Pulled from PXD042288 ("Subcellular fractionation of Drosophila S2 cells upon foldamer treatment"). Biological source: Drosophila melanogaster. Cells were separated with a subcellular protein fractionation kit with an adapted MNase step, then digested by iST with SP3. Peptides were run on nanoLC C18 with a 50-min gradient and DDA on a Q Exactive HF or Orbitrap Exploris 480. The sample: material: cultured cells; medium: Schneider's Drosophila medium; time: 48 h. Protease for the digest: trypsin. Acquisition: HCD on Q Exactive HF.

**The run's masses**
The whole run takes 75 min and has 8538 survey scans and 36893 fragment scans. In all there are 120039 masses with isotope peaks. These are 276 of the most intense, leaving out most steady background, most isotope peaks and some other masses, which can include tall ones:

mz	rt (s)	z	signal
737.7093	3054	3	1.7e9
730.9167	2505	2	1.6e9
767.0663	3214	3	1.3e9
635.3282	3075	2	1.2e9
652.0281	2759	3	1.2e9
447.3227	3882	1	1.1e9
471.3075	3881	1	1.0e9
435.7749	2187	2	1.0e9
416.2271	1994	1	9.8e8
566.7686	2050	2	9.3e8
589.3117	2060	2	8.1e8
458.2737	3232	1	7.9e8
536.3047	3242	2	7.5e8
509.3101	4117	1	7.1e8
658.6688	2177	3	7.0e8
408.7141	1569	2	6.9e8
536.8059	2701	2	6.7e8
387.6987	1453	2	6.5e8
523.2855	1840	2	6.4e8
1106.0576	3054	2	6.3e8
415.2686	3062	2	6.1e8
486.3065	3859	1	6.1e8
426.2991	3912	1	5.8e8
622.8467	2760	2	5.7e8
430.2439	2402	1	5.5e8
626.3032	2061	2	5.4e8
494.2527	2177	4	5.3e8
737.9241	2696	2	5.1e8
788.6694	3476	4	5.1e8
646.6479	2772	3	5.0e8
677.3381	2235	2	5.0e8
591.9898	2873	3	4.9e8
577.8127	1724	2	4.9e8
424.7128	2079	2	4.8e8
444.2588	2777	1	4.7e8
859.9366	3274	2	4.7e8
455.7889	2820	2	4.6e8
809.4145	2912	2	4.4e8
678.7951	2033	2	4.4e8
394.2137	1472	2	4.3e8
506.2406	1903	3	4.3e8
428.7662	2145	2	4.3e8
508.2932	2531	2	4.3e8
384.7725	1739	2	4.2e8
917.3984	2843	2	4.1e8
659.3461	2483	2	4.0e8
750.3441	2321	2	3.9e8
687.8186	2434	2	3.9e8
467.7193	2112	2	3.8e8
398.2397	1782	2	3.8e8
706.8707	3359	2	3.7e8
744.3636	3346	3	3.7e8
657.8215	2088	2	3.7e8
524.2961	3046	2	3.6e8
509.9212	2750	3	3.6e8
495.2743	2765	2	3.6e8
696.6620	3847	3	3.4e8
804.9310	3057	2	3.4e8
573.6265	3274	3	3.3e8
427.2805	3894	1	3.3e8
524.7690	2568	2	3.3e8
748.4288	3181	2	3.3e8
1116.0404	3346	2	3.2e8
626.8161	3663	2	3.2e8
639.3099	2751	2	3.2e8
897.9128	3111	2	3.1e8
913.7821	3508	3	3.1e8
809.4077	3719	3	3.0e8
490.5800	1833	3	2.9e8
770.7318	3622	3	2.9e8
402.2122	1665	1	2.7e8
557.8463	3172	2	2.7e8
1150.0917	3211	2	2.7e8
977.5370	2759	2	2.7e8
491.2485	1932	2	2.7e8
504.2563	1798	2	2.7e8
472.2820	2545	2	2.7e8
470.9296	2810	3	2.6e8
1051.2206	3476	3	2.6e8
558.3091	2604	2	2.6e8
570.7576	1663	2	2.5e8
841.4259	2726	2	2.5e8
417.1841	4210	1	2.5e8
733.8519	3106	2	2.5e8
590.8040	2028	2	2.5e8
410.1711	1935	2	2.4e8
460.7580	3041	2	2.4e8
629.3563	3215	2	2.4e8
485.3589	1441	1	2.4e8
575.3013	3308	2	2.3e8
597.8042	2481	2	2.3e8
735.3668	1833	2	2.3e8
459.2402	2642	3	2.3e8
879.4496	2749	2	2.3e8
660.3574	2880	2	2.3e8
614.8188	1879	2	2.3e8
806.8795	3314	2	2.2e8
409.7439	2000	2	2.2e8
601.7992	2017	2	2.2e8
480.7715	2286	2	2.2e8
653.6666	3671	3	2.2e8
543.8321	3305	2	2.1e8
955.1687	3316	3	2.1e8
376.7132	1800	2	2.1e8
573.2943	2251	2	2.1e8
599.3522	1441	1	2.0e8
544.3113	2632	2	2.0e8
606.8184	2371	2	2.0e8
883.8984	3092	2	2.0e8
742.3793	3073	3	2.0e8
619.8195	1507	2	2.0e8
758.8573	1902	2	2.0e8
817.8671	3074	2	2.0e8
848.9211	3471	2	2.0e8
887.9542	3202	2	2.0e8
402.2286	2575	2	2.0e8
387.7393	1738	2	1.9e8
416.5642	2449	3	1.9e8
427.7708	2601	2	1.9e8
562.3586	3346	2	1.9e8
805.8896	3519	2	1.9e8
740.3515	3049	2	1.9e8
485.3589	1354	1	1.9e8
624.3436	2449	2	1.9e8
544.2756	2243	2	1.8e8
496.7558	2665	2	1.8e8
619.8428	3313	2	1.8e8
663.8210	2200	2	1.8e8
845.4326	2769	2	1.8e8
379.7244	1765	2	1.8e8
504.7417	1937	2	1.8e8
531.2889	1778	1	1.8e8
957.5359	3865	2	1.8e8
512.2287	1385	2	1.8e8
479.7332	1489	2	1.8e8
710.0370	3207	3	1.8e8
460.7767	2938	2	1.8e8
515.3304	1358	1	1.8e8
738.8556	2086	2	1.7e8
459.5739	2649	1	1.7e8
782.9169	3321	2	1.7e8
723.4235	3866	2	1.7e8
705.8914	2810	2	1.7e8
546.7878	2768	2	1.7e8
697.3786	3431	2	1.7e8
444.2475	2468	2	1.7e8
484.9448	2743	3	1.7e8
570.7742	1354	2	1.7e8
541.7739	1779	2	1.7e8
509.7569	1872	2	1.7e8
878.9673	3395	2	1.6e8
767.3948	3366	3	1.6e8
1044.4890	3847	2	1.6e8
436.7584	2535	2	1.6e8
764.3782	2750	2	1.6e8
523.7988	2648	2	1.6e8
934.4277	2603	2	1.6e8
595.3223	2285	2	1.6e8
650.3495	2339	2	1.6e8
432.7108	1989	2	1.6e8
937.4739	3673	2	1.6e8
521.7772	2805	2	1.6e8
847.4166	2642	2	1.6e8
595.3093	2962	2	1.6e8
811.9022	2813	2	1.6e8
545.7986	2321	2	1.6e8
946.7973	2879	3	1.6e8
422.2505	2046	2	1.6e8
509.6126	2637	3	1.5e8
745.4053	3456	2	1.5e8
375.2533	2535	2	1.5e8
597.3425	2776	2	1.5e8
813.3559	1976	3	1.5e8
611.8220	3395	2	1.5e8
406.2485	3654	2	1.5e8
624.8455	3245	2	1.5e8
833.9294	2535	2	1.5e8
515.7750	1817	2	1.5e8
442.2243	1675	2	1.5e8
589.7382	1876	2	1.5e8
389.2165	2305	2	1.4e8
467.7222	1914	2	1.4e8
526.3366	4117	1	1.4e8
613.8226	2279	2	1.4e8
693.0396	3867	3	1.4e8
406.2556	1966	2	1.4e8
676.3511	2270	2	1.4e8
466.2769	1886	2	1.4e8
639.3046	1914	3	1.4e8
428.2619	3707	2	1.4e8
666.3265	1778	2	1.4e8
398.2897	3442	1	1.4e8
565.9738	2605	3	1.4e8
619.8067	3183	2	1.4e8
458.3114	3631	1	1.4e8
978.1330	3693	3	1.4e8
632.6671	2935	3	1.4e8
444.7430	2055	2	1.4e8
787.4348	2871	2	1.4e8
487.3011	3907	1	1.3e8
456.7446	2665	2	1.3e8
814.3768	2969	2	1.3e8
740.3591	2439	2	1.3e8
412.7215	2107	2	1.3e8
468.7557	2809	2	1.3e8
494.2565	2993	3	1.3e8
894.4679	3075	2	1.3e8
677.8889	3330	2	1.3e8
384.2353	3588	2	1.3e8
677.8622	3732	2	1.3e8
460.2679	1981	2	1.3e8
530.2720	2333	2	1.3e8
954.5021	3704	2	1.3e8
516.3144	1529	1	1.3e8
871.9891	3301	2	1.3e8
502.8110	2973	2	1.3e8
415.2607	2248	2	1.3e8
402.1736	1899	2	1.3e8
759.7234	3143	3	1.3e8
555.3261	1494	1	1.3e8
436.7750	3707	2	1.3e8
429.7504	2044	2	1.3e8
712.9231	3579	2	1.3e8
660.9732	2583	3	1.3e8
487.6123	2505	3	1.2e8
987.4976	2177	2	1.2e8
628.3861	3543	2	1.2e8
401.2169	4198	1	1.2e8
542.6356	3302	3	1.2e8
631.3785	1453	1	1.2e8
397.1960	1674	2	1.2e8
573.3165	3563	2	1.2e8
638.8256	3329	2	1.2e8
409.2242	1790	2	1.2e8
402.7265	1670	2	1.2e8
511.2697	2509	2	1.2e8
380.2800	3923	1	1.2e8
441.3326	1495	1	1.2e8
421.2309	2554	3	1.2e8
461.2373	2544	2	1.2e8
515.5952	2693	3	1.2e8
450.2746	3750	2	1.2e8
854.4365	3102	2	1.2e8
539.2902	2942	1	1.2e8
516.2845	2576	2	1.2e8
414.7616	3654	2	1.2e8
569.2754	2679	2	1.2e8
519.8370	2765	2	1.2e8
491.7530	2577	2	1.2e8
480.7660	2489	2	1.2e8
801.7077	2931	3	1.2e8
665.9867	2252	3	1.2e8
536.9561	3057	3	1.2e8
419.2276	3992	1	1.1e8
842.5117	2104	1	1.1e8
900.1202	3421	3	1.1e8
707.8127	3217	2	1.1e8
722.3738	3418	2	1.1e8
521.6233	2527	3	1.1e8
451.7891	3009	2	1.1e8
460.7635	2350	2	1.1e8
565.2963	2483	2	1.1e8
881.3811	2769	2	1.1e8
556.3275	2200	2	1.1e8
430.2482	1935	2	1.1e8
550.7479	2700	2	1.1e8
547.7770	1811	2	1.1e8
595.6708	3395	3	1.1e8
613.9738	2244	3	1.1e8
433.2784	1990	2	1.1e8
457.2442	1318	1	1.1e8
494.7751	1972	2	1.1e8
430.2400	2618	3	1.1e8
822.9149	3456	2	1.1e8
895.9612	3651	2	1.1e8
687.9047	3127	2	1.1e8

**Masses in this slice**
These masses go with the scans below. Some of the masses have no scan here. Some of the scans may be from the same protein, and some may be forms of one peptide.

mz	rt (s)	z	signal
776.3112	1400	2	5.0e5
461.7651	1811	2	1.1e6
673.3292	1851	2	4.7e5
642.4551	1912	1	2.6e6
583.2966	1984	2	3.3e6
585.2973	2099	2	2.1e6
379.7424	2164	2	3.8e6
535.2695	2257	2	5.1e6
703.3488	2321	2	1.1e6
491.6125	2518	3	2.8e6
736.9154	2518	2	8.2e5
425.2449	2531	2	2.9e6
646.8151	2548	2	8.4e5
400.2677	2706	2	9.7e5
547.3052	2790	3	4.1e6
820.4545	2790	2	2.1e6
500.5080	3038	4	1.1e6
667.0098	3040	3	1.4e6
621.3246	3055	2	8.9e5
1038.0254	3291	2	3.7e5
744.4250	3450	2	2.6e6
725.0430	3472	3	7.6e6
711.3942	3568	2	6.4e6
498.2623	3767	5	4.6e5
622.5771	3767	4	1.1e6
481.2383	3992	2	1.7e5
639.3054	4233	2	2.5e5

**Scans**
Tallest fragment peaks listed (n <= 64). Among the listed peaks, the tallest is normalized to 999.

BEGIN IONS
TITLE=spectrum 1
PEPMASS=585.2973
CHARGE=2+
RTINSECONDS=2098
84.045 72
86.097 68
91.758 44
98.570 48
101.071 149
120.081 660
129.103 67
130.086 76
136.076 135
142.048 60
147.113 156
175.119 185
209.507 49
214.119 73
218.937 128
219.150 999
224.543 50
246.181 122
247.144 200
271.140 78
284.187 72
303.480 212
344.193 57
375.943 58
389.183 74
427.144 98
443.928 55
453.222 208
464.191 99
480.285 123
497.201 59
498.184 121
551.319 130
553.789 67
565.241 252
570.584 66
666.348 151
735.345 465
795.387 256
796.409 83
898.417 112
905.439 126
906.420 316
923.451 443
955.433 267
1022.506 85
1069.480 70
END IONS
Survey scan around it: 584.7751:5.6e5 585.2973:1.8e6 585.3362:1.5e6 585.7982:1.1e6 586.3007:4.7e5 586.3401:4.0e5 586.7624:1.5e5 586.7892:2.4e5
Peak identities: 219.150 (a2), 120.081 (Imm-F), 923.451 (y8), 906.420 (y8-NH3), 795.387 (y7), 453.222 (y8-H2O 2+), 247.144 (b2), 147.113 (y1), 666.348 (y6), 101.071 (Imm-Q), 136.076 (Imm-Y), 551.319 (y5), 905.439 (y8-H2O), 480.285 (y4), 246.181 (y2), 1022.506 (y9), 130.086 (y1-NH3), 84.045 (Imm-E-H2O), 129.103 (y1-H2O)
Peptide candidates:
1. FVQEDAAYVK, 99%
From: Protein HGH1 homolog (CG6073, Q9VBG6)

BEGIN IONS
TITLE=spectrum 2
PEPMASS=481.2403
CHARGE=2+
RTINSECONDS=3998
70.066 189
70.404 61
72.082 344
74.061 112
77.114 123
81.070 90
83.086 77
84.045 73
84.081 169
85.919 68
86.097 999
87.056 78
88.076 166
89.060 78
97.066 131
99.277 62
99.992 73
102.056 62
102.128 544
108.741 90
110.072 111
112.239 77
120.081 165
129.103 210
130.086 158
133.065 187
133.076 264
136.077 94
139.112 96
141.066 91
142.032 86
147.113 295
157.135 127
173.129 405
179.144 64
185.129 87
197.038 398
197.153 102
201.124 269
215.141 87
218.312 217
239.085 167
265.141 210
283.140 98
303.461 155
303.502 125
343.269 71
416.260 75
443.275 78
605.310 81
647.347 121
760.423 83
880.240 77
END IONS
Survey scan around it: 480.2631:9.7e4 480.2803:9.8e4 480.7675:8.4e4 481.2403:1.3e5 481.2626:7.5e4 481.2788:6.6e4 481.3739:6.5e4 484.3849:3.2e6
Peak identities: none made
Peptide candidates: no confident match

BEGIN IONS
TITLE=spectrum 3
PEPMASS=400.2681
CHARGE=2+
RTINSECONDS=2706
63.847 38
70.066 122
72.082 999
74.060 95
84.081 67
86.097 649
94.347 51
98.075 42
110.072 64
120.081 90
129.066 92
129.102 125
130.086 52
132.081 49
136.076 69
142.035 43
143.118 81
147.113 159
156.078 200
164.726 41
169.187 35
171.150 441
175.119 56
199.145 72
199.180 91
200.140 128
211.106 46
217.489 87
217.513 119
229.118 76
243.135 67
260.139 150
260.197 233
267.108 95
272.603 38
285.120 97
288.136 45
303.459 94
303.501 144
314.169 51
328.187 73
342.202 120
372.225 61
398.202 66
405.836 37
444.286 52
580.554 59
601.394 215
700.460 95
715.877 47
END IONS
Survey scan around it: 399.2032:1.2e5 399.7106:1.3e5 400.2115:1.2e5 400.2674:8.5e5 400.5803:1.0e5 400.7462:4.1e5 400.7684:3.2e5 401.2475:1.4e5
Peak identities: 72.082 (Imm-V), 86.097 (Imm-L/I), 171.150 (a2), 260.197 (y2), 601.394 (y5), 147.113 (y1), 129.102 (y1-H2O), 342.202 (internal-DIL), 700.460 (y6), 229.118 (internal-DI), 328.187 (internal-VDI), 199.145 (b2), 84.081 (Imm-K-NH3), 130.086 (y1-NH3), 314.169 (b3)
Peptide candidates:
1. VVDILIK, 90%
2. VVDILLK, 5%
I/L variants: identical fragment masses.
From: Protein HGH1 homolog (CG6073, Q9VBG6) (or a close relative)

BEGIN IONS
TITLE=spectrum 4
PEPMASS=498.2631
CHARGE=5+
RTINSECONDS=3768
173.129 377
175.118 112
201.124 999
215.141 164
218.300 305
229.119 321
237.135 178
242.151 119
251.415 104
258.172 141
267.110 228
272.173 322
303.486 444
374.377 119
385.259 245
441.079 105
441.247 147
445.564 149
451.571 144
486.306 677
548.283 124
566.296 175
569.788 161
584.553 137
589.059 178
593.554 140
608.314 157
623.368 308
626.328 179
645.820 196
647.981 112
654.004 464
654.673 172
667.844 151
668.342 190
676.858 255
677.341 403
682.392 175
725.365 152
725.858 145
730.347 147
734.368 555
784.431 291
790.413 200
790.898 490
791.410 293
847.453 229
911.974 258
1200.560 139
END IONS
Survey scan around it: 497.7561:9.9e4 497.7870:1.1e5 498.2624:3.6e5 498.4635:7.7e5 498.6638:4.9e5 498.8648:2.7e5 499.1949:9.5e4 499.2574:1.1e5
Peak identities: 201.124 (a2), 486.306 (y4), 734.368 (y12 2+), 654.004 (y16 3+), 272.173 (y2), 229.119 (b2), 623.368 (y5), 911.974 (y15 2+), 676.858 (y11 2+), 385.259 (y3), 847.453 (y14 2+), 267.110 (internal-HE), 668.342 (y11-NH3 2+), 626.328 (y10 2+), 237.135 (internal-VH), 215.141 (internal-TL), 569.788 (y9 2+), 608.314 (y15 3+), 725.365 (y12-H2O 2+), 667.844 (y11-H2O 2+), 725.858 (y12-NH3 2+), 451.571 (y11 3+), 175.118 (y1)
Peptide candidates:
1. VESLVHEILDTLERDDHTLPR, 99%
From: Protein HGH1 homolog (CG6073, Q9VBG6)

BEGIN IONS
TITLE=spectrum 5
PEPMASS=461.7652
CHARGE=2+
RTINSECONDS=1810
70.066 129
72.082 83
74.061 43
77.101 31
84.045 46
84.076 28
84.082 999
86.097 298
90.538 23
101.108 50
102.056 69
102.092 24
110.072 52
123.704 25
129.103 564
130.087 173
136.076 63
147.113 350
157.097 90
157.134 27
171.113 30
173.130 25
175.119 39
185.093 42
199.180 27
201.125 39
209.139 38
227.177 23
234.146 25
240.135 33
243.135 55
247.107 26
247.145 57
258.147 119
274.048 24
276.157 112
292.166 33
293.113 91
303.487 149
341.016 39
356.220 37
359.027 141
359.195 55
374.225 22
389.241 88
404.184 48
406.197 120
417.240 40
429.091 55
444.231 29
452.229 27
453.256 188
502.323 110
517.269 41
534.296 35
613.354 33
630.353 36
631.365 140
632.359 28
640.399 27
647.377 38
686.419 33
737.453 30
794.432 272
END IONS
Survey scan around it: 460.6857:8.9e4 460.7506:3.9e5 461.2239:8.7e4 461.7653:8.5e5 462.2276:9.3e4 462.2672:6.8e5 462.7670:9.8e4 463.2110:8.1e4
Peak identities: 84.082 (Imm-K-NH3), 129.103 (y1-H2O), 147.113 (y1), 86.097 (Imm-L/I), 794.432 (y6), 453.256 (parent-NH3 2+), 130.087 (y1-NH3), 631.365 (y5), 406.197 (internal-YEL), 258.147 (y2-H2O), 276.157 (y2), 502.323 (y4), 389.241 (y3), 102.056 (Imm-E), 136.076 (Imm-Y), 101.108 (a1), 404.184 (b3-NH3), 84.045 (Imm-E-H2O), 517.269 (b4-NH3), 647.377 (b5), 356.220 (internal-ELL), 630.353 (b5-NH3), 534.296 (b4), 613.354 (y5-H2O), 292.166 (b2)
Peptide candidates:
1. KYELLEK, 99%
From: Protein HGH1 homolog (CG6073, Q9VBG6)

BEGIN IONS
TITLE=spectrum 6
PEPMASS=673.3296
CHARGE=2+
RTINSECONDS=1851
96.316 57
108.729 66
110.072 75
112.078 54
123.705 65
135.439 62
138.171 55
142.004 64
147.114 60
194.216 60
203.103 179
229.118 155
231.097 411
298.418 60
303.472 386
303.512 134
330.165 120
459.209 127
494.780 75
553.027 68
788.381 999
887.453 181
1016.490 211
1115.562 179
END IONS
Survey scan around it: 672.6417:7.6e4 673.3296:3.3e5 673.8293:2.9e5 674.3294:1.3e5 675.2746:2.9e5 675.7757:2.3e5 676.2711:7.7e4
Peak identities: 788.381 (y7), 231.097 (b2), 1016.490 (y9), 887.453 (y8), 203.103 (a2), 1115.562 (y10), 229.118 (internal-EV), 459.209 (b4), 330.165 (b3), 147.114 (y1)
Peptide candidates:
1. TEVEVPAEQSEK, 90%
From: Protein HGH1 homolog (CG6073, Q9VBG6)

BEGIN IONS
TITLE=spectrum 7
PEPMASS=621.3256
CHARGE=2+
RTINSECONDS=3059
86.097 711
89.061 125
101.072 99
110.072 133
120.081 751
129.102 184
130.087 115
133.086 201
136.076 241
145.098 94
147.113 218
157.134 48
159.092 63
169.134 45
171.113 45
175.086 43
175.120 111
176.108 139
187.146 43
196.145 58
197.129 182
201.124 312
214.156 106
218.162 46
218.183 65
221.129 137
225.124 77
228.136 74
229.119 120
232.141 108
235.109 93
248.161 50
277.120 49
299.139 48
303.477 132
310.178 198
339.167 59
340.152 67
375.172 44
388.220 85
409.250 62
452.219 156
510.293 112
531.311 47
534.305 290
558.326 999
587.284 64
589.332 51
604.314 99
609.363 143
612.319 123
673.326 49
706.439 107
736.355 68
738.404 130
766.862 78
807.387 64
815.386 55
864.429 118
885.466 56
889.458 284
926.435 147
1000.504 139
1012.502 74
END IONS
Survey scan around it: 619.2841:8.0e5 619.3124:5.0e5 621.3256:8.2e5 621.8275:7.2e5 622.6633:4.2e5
Peak identities: 120.081 (Imm-F), 86.097 (Imm-L/I), 136.076 (Imm-Y), 147.113 (y1), 310.178 (y2), 129.102 (y1-H2O), 609.363 (y5), 1000.504 (y8), 738.404 (y6), 612.319 (parent-H2O 2+), 130.087 (y1-NH3), 510.293 (y4), 214.156 (a2), 101.072 (a1), 225.124 (b2-NH3), 340.152 (b3-NH3), 409.250 (y3), 339.167 (b3-H2O), 885.466 (y7), 815.386 (b7-H2O)
Peptide candidates:
1. QLDFEVTVYK, 99%
From: Caspase drICE (Drice, O01382)

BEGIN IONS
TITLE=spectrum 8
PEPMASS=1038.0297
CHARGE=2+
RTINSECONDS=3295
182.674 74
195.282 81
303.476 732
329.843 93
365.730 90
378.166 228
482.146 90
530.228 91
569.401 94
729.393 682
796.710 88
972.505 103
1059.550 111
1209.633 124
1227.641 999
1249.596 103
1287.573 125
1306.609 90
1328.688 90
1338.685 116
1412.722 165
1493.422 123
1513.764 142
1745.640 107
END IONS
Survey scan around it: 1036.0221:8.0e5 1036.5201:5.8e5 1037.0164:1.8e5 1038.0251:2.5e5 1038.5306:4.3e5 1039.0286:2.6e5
Peak identities: 1227.641 (y12), 729.393 (y6), 378.166 (b3), 1412.722 (y14), 1513.764 (y15), 1209.633 (y12-H2O), 1338.685 (y13-NH3), 1059.550 (y10), 972.505 (y9)
Peptide candidates:
1. VYDIATGQPASSGVPEGWLK, 90%
From: tRNA (guanine-N(7)-)-methyltransferase non-catalytic subunit wuho (wuho, Q9W415)

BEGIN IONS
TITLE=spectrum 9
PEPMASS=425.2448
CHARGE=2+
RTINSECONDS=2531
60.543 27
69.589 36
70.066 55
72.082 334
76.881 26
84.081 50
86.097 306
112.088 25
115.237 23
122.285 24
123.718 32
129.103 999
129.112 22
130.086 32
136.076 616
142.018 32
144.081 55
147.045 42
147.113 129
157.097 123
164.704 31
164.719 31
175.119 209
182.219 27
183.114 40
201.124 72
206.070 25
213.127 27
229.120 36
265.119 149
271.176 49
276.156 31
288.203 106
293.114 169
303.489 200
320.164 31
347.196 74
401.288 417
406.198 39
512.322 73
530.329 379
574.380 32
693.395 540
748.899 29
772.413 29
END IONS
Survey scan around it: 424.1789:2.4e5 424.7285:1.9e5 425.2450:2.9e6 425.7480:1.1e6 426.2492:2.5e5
Peak identities: 129.103 (a2), 136.076 (Imm-Y), 693.395 (y5), 401.288 (y3), 530.329 (y4), 72.082 (Imm-V), 86.097 (Imm-L/I), 175.119 (y1), 293.114 (internal-YE), 265.119 (internal-YE-CO), 157.097 (b2), 288.203 (y2), 512.322 (y4-H2O), 271.176 (y2-NH3), 406.198 (internal-YEI), 320.164 (b3), 112.088 (Imm-R-NH3), 129.112 (Imm-R)
Peptide candidates:
1. GVYEILR, 99%
From: Protein HGH1 homolog (CG6073, Q9VBG6)

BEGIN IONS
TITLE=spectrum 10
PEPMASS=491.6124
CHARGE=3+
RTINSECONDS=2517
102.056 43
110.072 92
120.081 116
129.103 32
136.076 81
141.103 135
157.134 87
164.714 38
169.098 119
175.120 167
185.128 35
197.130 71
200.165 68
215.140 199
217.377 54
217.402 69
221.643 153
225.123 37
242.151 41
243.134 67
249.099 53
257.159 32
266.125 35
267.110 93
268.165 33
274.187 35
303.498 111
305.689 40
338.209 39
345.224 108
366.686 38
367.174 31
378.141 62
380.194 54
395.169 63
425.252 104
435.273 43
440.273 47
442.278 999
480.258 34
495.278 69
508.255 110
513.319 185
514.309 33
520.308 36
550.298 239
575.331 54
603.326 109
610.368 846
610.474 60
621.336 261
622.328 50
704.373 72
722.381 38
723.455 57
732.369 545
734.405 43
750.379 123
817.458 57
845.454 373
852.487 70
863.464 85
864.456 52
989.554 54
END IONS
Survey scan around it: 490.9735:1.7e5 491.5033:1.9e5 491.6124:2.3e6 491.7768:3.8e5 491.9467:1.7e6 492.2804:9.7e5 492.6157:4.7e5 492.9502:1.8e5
Peak identities: 442.278 (y4), 610.368 (y6), 732.369 (b6-H2O), 845.454 (b7-H2O), 621.336 (b5), 550.298 (y10-H2O 2+), 215.140 (a2), 513.319 (y5), 175.120 (y1), 221.643 (y4 2+), 141.103 (internal-PA-CO), 750.379 (b6), 169.098 (internal-PA), 508.255 (internal-LQHE), 603.326 (b5-H2O), 345.224 (y3), 425.252 (y4-NH3), 267.110 (internal-HE), 110.072 (Imm-H), 863.464 (b7), 852.487 (y8), 495.278 (y9 2+), 243.134 (b2), 395.169 (internal-QHE), 723.455 (y7), 380.194 (internal-HEL), 989.554 (y9), 249.099 (internal-HE-H2O), 102.056 (a1), 242.151 (internal-LQ), 305.689 (y6 2+), 338.209 (b3-H2O), 366.686 (b6-H2O 2+), 722.381 (a6), 225.123 (b2-H2O), 274.187 (y2), 266.125 (internal-QH), 268.165 (internal-PAV), 257.159 (y5 2+), 367.174 (b6-NH3 2+)
Peptide candidates:
1. ELLQHELPAPAVR, 99%
From: tRNA (guanine-N(7)-)-methyltransferase non-catalytic subunit wuho (wuho, Q9W415)

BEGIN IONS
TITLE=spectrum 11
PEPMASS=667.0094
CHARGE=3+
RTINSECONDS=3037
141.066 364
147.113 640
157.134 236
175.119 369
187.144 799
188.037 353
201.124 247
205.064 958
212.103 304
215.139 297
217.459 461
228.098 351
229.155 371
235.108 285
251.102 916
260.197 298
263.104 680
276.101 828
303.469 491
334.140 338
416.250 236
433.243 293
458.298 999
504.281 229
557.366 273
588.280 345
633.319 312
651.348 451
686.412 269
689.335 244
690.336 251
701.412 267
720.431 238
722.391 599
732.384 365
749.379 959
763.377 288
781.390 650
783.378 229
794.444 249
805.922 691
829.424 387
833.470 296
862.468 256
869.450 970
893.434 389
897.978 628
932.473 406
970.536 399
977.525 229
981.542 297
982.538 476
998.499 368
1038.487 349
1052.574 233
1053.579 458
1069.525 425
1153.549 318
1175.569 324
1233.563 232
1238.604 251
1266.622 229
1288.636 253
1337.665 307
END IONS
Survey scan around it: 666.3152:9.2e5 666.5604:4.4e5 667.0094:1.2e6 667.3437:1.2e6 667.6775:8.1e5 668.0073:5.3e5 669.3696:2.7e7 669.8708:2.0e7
Peak identities: 458.298 (y4), 749.379 (y12 2+), 205.064 (b2), 276.101 (b3), 805.922 (y13 2+), 147.113 (y1), 897.978 (y15 2+), 970.536 (y8), 141.066 (b2-CH4SO), 212.103 (b3-CH4SO), 260.197 (y2), 833.470 (y7), 763.377 (b7), 557.366 (y5), 686.412 (y6), 862.468 (y14 2+)
Peptide candidates:
1. GM[Oxidation]ALIFNHEHFEVPTLK, 99%
From: Caspase drICE (Drice, O01382)
Likely co-fragmented peptide: FDAEFAFASQAK (2+, m/z 666.32): 263.104 (b2), 334.140 (b3), 433.243 (y4), 504.281 (y5), 651.348 (y6), 869.450 (y8), 998.499 (y9), 1069.525 (y10)

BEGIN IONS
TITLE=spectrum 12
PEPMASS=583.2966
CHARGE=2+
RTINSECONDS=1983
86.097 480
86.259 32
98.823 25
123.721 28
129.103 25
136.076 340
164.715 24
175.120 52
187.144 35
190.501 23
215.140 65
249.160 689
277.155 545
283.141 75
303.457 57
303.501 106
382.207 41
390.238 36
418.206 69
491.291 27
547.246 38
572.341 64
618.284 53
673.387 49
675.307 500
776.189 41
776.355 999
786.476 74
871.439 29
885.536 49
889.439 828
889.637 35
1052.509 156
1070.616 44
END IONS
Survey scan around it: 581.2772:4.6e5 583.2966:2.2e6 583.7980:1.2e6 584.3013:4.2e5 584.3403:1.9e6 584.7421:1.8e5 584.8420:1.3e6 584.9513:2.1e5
Peak identities: 776.355 (y7), 889.439 (y8), 249.160 (a2), 277.155 (b2), 675.307 (y6), 86.097 (Imm-L/I), 136.076 (Imm-Y), 1052.509 (y9), 418.206 (y3), 215.140 (internal-IT), 618.284 (y5), 175.120 (y1), 547.246 (y4), 390.238 (b3), 187.144 (internal-IT-CO), 871.439 (y8-H2O), 491.291 (b4)
Peptide candidates:
1. IYITGAENER, 99%
From: tRNA (guanine-N(7)-)-methyltransferase non-catalytic subunit wuho (wuho, Q9W415)

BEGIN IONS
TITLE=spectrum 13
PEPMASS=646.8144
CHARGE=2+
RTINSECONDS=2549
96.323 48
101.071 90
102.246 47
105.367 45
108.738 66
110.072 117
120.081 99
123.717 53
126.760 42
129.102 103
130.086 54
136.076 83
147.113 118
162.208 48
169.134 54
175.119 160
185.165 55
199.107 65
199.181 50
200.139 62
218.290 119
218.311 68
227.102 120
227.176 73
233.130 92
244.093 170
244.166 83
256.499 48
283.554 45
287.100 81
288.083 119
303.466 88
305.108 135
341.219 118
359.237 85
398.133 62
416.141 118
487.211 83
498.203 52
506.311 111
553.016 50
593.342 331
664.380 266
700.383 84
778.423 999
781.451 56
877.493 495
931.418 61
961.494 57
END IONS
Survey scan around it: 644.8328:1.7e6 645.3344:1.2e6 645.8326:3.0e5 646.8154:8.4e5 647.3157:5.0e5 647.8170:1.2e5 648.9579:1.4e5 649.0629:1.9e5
Peak identities: 778.423 (y7), 877.493 (y8), 593.342 (y5), 664.380 (y6), 244.093 (internal-DQ), 175.119 (y1), 288.083 (b3), 416.141 (b4), 506.311 (y4), 120.081 (Imm-F), 101.071 (Imm-Q), 359.237 (y3), 398.133 (b4-H2O)
Peptide candidates:
1. GDDQVNASFLAR, 99%
From: AT22312p (ENGase, Q8T8V2)

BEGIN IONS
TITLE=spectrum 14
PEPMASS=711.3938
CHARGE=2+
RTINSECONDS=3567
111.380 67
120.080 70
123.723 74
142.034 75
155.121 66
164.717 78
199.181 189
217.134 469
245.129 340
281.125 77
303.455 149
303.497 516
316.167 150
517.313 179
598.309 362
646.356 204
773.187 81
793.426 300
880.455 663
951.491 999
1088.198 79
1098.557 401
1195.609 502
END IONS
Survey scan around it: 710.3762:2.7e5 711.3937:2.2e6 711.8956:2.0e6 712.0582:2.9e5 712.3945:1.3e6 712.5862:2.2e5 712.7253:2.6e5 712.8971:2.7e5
Peak identities: 951.491 (y9), 880.455 (y8), 1195.609 (y11), 217.134 (internal-PF-CO), 1098.557 (y10), 598.309 (y11 2+), 245.129 (internal-PF), 793.426 (y7), 646.356 (y6), 199.181 (a2), 517.313 (y5), 316.167 (internal-PFA), 120.080 (Imm-F)
Peptide candidates:
1. LLPFASFEGSVVR, 99%
From: Protein HGH1 homolog (CG6073, Q9VBG6)

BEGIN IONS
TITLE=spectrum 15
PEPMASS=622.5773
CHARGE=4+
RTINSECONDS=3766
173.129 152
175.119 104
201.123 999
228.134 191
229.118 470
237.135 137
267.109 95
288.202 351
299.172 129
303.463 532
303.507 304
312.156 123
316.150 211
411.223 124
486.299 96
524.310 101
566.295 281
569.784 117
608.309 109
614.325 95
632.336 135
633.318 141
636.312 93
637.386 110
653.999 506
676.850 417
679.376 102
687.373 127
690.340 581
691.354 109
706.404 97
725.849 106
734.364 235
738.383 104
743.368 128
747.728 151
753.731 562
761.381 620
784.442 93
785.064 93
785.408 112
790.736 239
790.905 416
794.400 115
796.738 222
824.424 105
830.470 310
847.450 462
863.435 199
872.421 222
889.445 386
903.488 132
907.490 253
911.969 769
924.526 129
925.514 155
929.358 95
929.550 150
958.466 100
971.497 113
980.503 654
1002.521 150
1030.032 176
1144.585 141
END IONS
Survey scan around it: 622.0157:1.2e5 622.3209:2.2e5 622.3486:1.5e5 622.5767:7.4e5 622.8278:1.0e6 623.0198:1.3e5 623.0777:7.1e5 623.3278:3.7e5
The same neutral mass as scan 4, in a different charge state and at about the same time. Shared peaks include scan 4's y4, y9 2+, y11 2+, y12 2+, y14 2+, y15 2+, y15 3+ and y16 3+.
Peak identities: 201.123 (a2), 911.969 (y15 2+), 980.503 (y16 2+), 753.731 (y19 3+), 653.999 (y16 3+), 229.118 (b2), 847.450 (y14 2+), 676.850 (y11 2+), 790.905 (y13 2+), 907.490 (b8), 734.364 (y12 2+), 796.738 (y20 3+), 316.150 (b3), 1030.032 (y17 2+), 237.135 (internal-VH), 411.223 (b4-H2O), 569.784 (y9 2+), 794.400 (b7), 971.497 (y16-H2O 2+), 608.309 (y15 3+), 725.849 (y12-NH3 2+), 738.383 (y6), 175.119 (y1), 486.299 (y4), 267.109 (internal-HE)
Peptide candidates:
1. VESLVHEILDTLERDDHTLPR, 99%
From: Protein HGH1 homolog (CG6073, Q9VBG6)

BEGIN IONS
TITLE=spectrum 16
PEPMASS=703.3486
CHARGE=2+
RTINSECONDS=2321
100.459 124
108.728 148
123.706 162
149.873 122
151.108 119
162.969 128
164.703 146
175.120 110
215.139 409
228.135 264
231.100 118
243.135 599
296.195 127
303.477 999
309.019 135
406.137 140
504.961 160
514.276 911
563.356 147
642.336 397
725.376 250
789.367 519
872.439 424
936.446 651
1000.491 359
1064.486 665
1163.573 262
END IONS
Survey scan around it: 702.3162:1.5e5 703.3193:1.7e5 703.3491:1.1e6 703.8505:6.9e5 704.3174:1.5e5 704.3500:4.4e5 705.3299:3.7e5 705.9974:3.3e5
Peak identities: 514.276 (y4), 1064.486 (y8), 936.446 (y7), 243.135 (b2), 789.367 (y6), 872.439 (y7-CH4SO), 215.139 (a2), 642.336 (y5), 228.135 (internal-VQ), 1163.573 (y9), 725.376 (y6-CH4SO), 175.120 (y1)
Peptide candidates:
1. ELVQFM[Oxidation]QPNQR, 99%
From: Protein HGH1 homolog (CG6073, Q9VBG6)

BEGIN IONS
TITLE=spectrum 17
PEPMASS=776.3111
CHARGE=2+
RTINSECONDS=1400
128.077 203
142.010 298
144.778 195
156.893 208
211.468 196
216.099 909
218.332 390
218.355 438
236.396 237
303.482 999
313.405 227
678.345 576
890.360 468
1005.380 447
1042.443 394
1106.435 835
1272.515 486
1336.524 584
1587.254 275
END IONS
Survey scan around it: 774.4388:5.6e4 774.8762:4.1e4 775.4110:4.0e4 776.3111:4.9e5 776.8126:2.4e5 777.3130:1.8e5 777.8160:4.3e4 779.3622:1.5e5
Peak identities: 216.099 (b2), 1106.435 (y10), 1336.524 (y12), 890.360 (y8), 1005.380 (y9), 1042.443 (y10-CH4SO)
Peptide candidates:
1. SQTETDGDSSM[Oxidation]SYK, 90%
From: Caspase drICE (Drice, O01382)

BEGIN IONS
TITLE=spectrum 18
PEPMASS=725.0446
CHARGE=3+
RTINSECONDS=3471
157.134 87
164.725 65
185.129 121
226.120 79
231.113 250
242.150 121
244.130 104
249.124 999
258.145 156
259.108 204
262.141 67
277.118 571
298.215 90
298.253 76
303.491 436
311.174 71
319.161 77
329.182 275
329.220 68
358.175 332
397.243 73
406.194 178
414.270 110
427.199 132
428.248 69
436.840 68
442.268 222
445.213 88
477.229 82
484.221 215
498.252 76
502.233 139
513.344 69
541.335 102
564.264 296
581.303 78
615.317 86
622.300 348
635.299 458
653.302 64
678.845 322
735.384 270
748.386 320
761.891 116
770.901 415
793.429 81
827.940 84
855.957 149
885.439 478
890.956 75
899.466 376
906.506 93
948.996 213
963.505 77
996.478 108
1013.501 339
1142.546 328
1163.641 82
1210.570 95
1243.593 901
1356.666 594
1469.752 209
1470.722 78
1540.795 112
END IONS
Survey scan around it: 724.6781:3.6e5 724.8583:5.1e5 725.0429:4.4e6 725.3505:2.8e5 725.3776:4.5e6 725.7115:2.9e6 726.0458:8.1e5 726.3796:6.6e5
Peak identities: 249.124 (a2), 1243.593 (y12), 1356.666 (y13), 277.118 (b2), 885.439 (y9), 635.299 (y7), 770.901 (y15 2+), 899.466 (y18 2+), 622.300 (y12 2+), 1013.501 (y10), 358.175 (b3-H2O), 1142.546 (y11), 678.845 (y13 2+), 748.386 (y8), 564.264 (y6), 329.182 (internal-SGLA), 735.384 (y14 2+), 948.996 (y19 2+), 1469.752 (y14), 259.108 (b2-H2O), 406.194 (y4), 258.145 (internal-SGL), 855.957 (y17 2+), 502.233 (b5-H2O), 242.150 (internal-GLA), 185.129 (internal-LA), 761.891 (y15-H2O 2+), 1540.795 (y15), 996.478 (y10-NH3), 244.130 (y2-H2O), 298.215 (internal-LAL), 445.213 (b4-H2O), 157.134 (internal-LA-CO), 615.317 (b6-H2O), 477.229 (y5), 319.161 (y3), 498.252 (y10-H2O 2+), 890.956 (y18-NH3 2+), 262.141 (y2)
Peptide candidates:
1. EFVSGLALLTEQHIASASGDK, 99%
From: tRNA (guanine-N(7)-)-methyltransferase non-catalytic subunit wuho (wuho, Q9W415)

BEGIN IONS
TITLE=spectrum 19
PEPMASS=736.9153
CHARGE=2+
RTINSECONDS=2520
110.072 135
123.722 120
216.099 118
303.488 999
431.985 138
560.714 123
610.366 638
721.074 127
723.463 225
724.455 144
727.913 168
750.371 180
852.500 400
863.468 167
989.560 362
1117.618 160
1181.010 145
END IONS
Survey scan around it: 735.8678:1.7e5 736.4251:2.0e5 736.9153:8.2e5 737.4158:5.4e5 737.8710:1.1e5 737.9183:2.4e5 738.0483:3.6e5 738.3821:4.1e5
Same neutral mass as scan 10, at another charge and at about the same time. The peaks in common include scan 10's b7, y6, y7, y8 and y9.
Peak identities: 610.366 (y6), 852.500 (y8), 989.560 (y9), 723.463 (y7), 727.913 (parent-H2O 2+), 863.468 (b7), 1117.618 (y10), 110.072 (Imm-H)
Peptide candidates:
1. ELLQHELPAPAVR, 90%
From: tRNA (guanine-N(7)-)-methyltransferase non-catalytic subunit wuho (wuho, Q9W415)

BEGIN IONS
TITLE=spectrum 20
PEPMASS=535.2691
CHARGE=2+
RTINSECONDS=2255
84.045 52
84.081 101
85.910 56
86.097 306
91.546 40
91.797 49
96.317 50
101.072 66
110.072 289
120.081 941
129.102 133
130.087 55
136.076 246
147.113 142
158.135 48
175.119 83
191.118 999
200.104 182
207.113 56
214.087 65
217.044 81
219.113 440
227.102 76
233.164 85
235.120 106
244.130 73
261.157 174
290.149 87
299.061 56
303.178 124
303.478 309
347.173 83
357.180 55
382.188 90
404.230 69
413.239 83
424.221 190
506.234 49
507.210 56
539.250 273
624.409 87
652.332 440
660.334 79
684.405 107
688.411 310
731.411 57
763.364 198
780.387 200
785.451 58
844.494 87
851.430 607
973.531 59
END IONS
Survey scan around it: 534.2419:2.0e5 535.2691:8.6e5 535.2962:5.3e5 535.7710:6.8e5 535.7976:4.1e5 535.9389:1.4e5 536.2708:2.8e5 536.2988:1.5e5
Peak identities: 191.118 (a2), 120.081 (Imm-F), 851.430 (y7), 219.113 (b2), 652.332 (y5), 86.097 (Imm-L/I), 539.250 (y4), 136.076 (Imm-Y), 780.387 (y6), 763.364 (y6-NH3), 424.221 (y3), 200.104 (internal-AQ), 261.157 (y2), 147.113 (y1), 129.102 (y1-H2O), 84.081 (Imm-K-NH3), 382.188 (y6-NH3 2+), 290.149 (b3), 347.173 (internal-FAQ), 244.130 (y2-NH3), 101.072 (Imm-Q), 357.180 (internal-QLD), 130.087 (y1-NH3), 84.045 (Imm-Q-NH3)
Peptide candidates:
1. AFAQLDYNK, 99%
From: Protein HGH1 homolog (CG6073, Q9VBG6)

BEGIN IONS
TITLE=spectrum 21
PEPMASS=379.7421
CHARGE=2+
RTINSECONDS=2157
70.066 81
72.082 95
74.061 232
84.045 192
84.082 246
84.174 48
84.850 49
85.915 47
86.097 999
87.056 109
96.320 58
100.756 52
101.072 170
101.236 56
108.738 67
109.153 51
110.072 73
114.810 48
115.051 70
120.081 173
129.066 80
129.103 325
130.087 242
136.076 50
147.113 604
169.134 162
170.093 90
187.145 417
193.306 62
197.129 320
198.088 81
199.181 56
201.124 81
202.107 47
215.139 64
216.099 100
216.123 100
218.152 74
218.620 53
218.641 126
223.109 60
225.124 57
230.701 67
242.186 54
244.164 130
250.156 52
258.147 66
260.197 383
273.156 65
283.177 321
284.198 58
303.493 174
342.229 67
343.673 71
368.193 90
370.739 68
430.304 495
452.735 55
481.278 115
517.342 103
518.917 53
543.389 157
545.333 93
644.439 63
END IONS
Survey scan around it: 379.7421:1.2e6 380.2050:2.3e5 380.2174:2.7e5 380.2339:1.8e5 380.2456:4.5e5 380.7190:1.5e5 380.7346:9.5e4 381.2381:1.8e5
Peak identities: 86.097 (Imm-L/I), 147.113 (y1), 430.304 (y4), 187.145 (internal-TI-CO), 260.197 (y2), 129.103 (y1-H2O), 197.129 (internal-TI-H2O), 84.082 (Imm-K-NH3), 130.087 (y1-NH3), 74.061 (Imm-T), 543.389 (y5), 481.278 (b6-H2O), 87.056 (a2), 216.099 (b3), 368.193 (b5-H2O), 198.088 (b3-H2O), 115.051 (b2), 370.739 (parent-H2O 2+), 342.229 (y7-H2O 2+), 215.139 (internal-TI), 644.439 (y6), 284.198 (internal-IGI), 242.186 (y2-H2O)
Peptide candidates:
1. GGTIGILK, 98%
From: Protein HGH1 homolog (CG6073, Q9VBG6)

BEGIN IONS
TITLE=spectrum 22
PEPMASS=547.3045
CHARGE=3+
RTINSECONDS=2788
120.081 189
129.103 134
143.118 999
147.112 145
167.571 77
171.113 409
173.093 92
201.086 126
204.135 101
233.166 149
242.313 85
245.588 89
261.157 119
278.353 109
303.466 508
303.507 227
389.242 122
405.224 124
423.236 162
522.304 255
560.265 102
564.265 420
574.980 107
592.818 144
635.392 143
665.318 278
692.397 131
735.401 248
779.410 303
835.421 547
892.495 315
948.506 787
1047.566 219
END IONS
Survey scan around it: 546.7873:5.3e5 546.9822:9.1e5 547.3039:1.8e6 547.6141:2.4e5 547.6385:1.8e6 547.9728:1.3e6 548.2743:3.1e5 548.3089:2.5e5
Peak identities: 143.118 (a2), 948.506 (y10), 835.421 (y9), 564.265 (y6), 171.113 (b2), 665.318 (y7), 735.401 (y15 2+), 1047.566 (y11), 423.236 (internal-ALTH), 147.112 (y1), 592.818 (y12 2+), 129.103 (y1-H2O), 692.397 (b7), 204.135 (y2)
Peptide candidates:
1. AVALTHVLGLTGSSEGK, 99%
From: Protein HGH1 homolog (CG6073, Q9VBG6)

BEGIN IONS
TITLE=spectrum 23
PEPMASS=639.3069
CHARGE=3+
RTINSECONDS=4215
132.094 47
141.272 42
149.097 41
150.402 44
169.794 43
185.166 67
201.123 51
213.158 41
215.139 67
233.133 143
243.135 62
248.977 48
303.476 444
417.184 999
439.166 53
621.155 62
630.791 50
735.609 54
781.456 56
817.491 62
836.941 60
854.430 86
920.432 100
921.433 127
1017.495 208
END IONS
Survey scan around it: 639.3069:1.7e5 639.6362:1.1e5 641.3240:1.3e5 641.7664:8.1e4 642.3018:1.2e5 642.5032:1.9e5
Peak identities: none made
Peptide candidates: no peptide assigned

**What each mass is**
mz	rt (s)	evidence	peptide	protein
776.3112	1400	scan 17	SQTETDGDSSM[Oxidation]SYK	Drice
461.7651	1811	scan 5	KYELLEK	CG6073
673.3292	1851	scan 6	TEVEVPAEQSEK	CG6073
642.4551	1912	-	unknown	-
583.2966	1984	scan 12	IYITGAENER	wuho
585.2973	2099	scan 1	FVQEDAAYVK	CG6073
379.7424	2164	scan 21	GGTIGILK	CG6073
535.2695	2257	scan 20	AFAQLDYNK	CG6073
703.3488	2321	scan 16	ELVQFM[Oxidation]QPNQR	CG6073
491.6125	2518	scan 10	ELLQHELPAPAVR	wuho
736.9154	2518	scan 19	ELLQHELPAPAVR	wuho
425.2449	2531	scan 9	GVYEILR	CG6073
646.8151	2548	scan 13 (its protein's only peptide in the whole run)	GDDQVNASFLAR	ENGase (rests on one peptide)
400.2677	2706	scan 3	VVDILIK	CG6073 (or a close relative)
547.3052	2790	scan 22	AVALTHVLGLTGSSEGK	CG6073
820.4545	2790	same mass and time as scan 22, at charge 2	AVALTHVLGLTGSSEGK	CG6073
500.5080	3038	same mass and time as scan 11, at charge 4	GM[Oxidation]ALIFNHEHFEVPTLK	Drice
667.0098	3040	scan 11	GM[Oxidation]ALIFNHEHFEVPTLK	Drice
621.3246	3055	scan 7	QLDFEVTVYK	Drice
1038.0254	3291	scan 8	VYDIATGQPASSGVPEGWLK	wuho
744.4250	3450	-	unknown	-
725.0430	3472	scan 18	EFVSGLALLTEQHIASASGDK	wuho
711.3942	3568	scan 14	LLPFASFEGSVVR	CG6073
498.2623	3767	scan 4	VESLVHEILDTLERDDHTLPR	CG6073
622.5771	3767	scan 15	VESLVHEILDTLERDDHTLPR	CG6073
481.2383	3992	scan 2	unknown	-
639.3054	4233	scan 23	unknown	-

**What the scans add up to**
- Scans 1, 3, 4, 5, 6, 9, 14, 15, 16, 20, 21 and 22: 11 peptides of Protein HGH1 homolog (CG6073, Q9VBG6). These scans cover residues 6-16, 21-37, 124-144, 148-156, 185-204, 206-213, 298-304, 326-332 and 344-365 of its 369 residues. 1 of the peptides could also come from a close relative.
- Scans 7, 11 and 17: 3 peptides of Caspase drICE (Drice, O01382). These scans cover residues 94-110, 128-137 and 225-238 of its 339 residues.
- Scans 8, 10, 12, 18 and 19: 4 peptides of tRNA (guanine-N(7)-)-methyltransferase non-catalytic subunit wuho (wuho, Q9W415). These scans cover residues 230-250, 262-274, 339-348 and 353-372 of its 424 residues.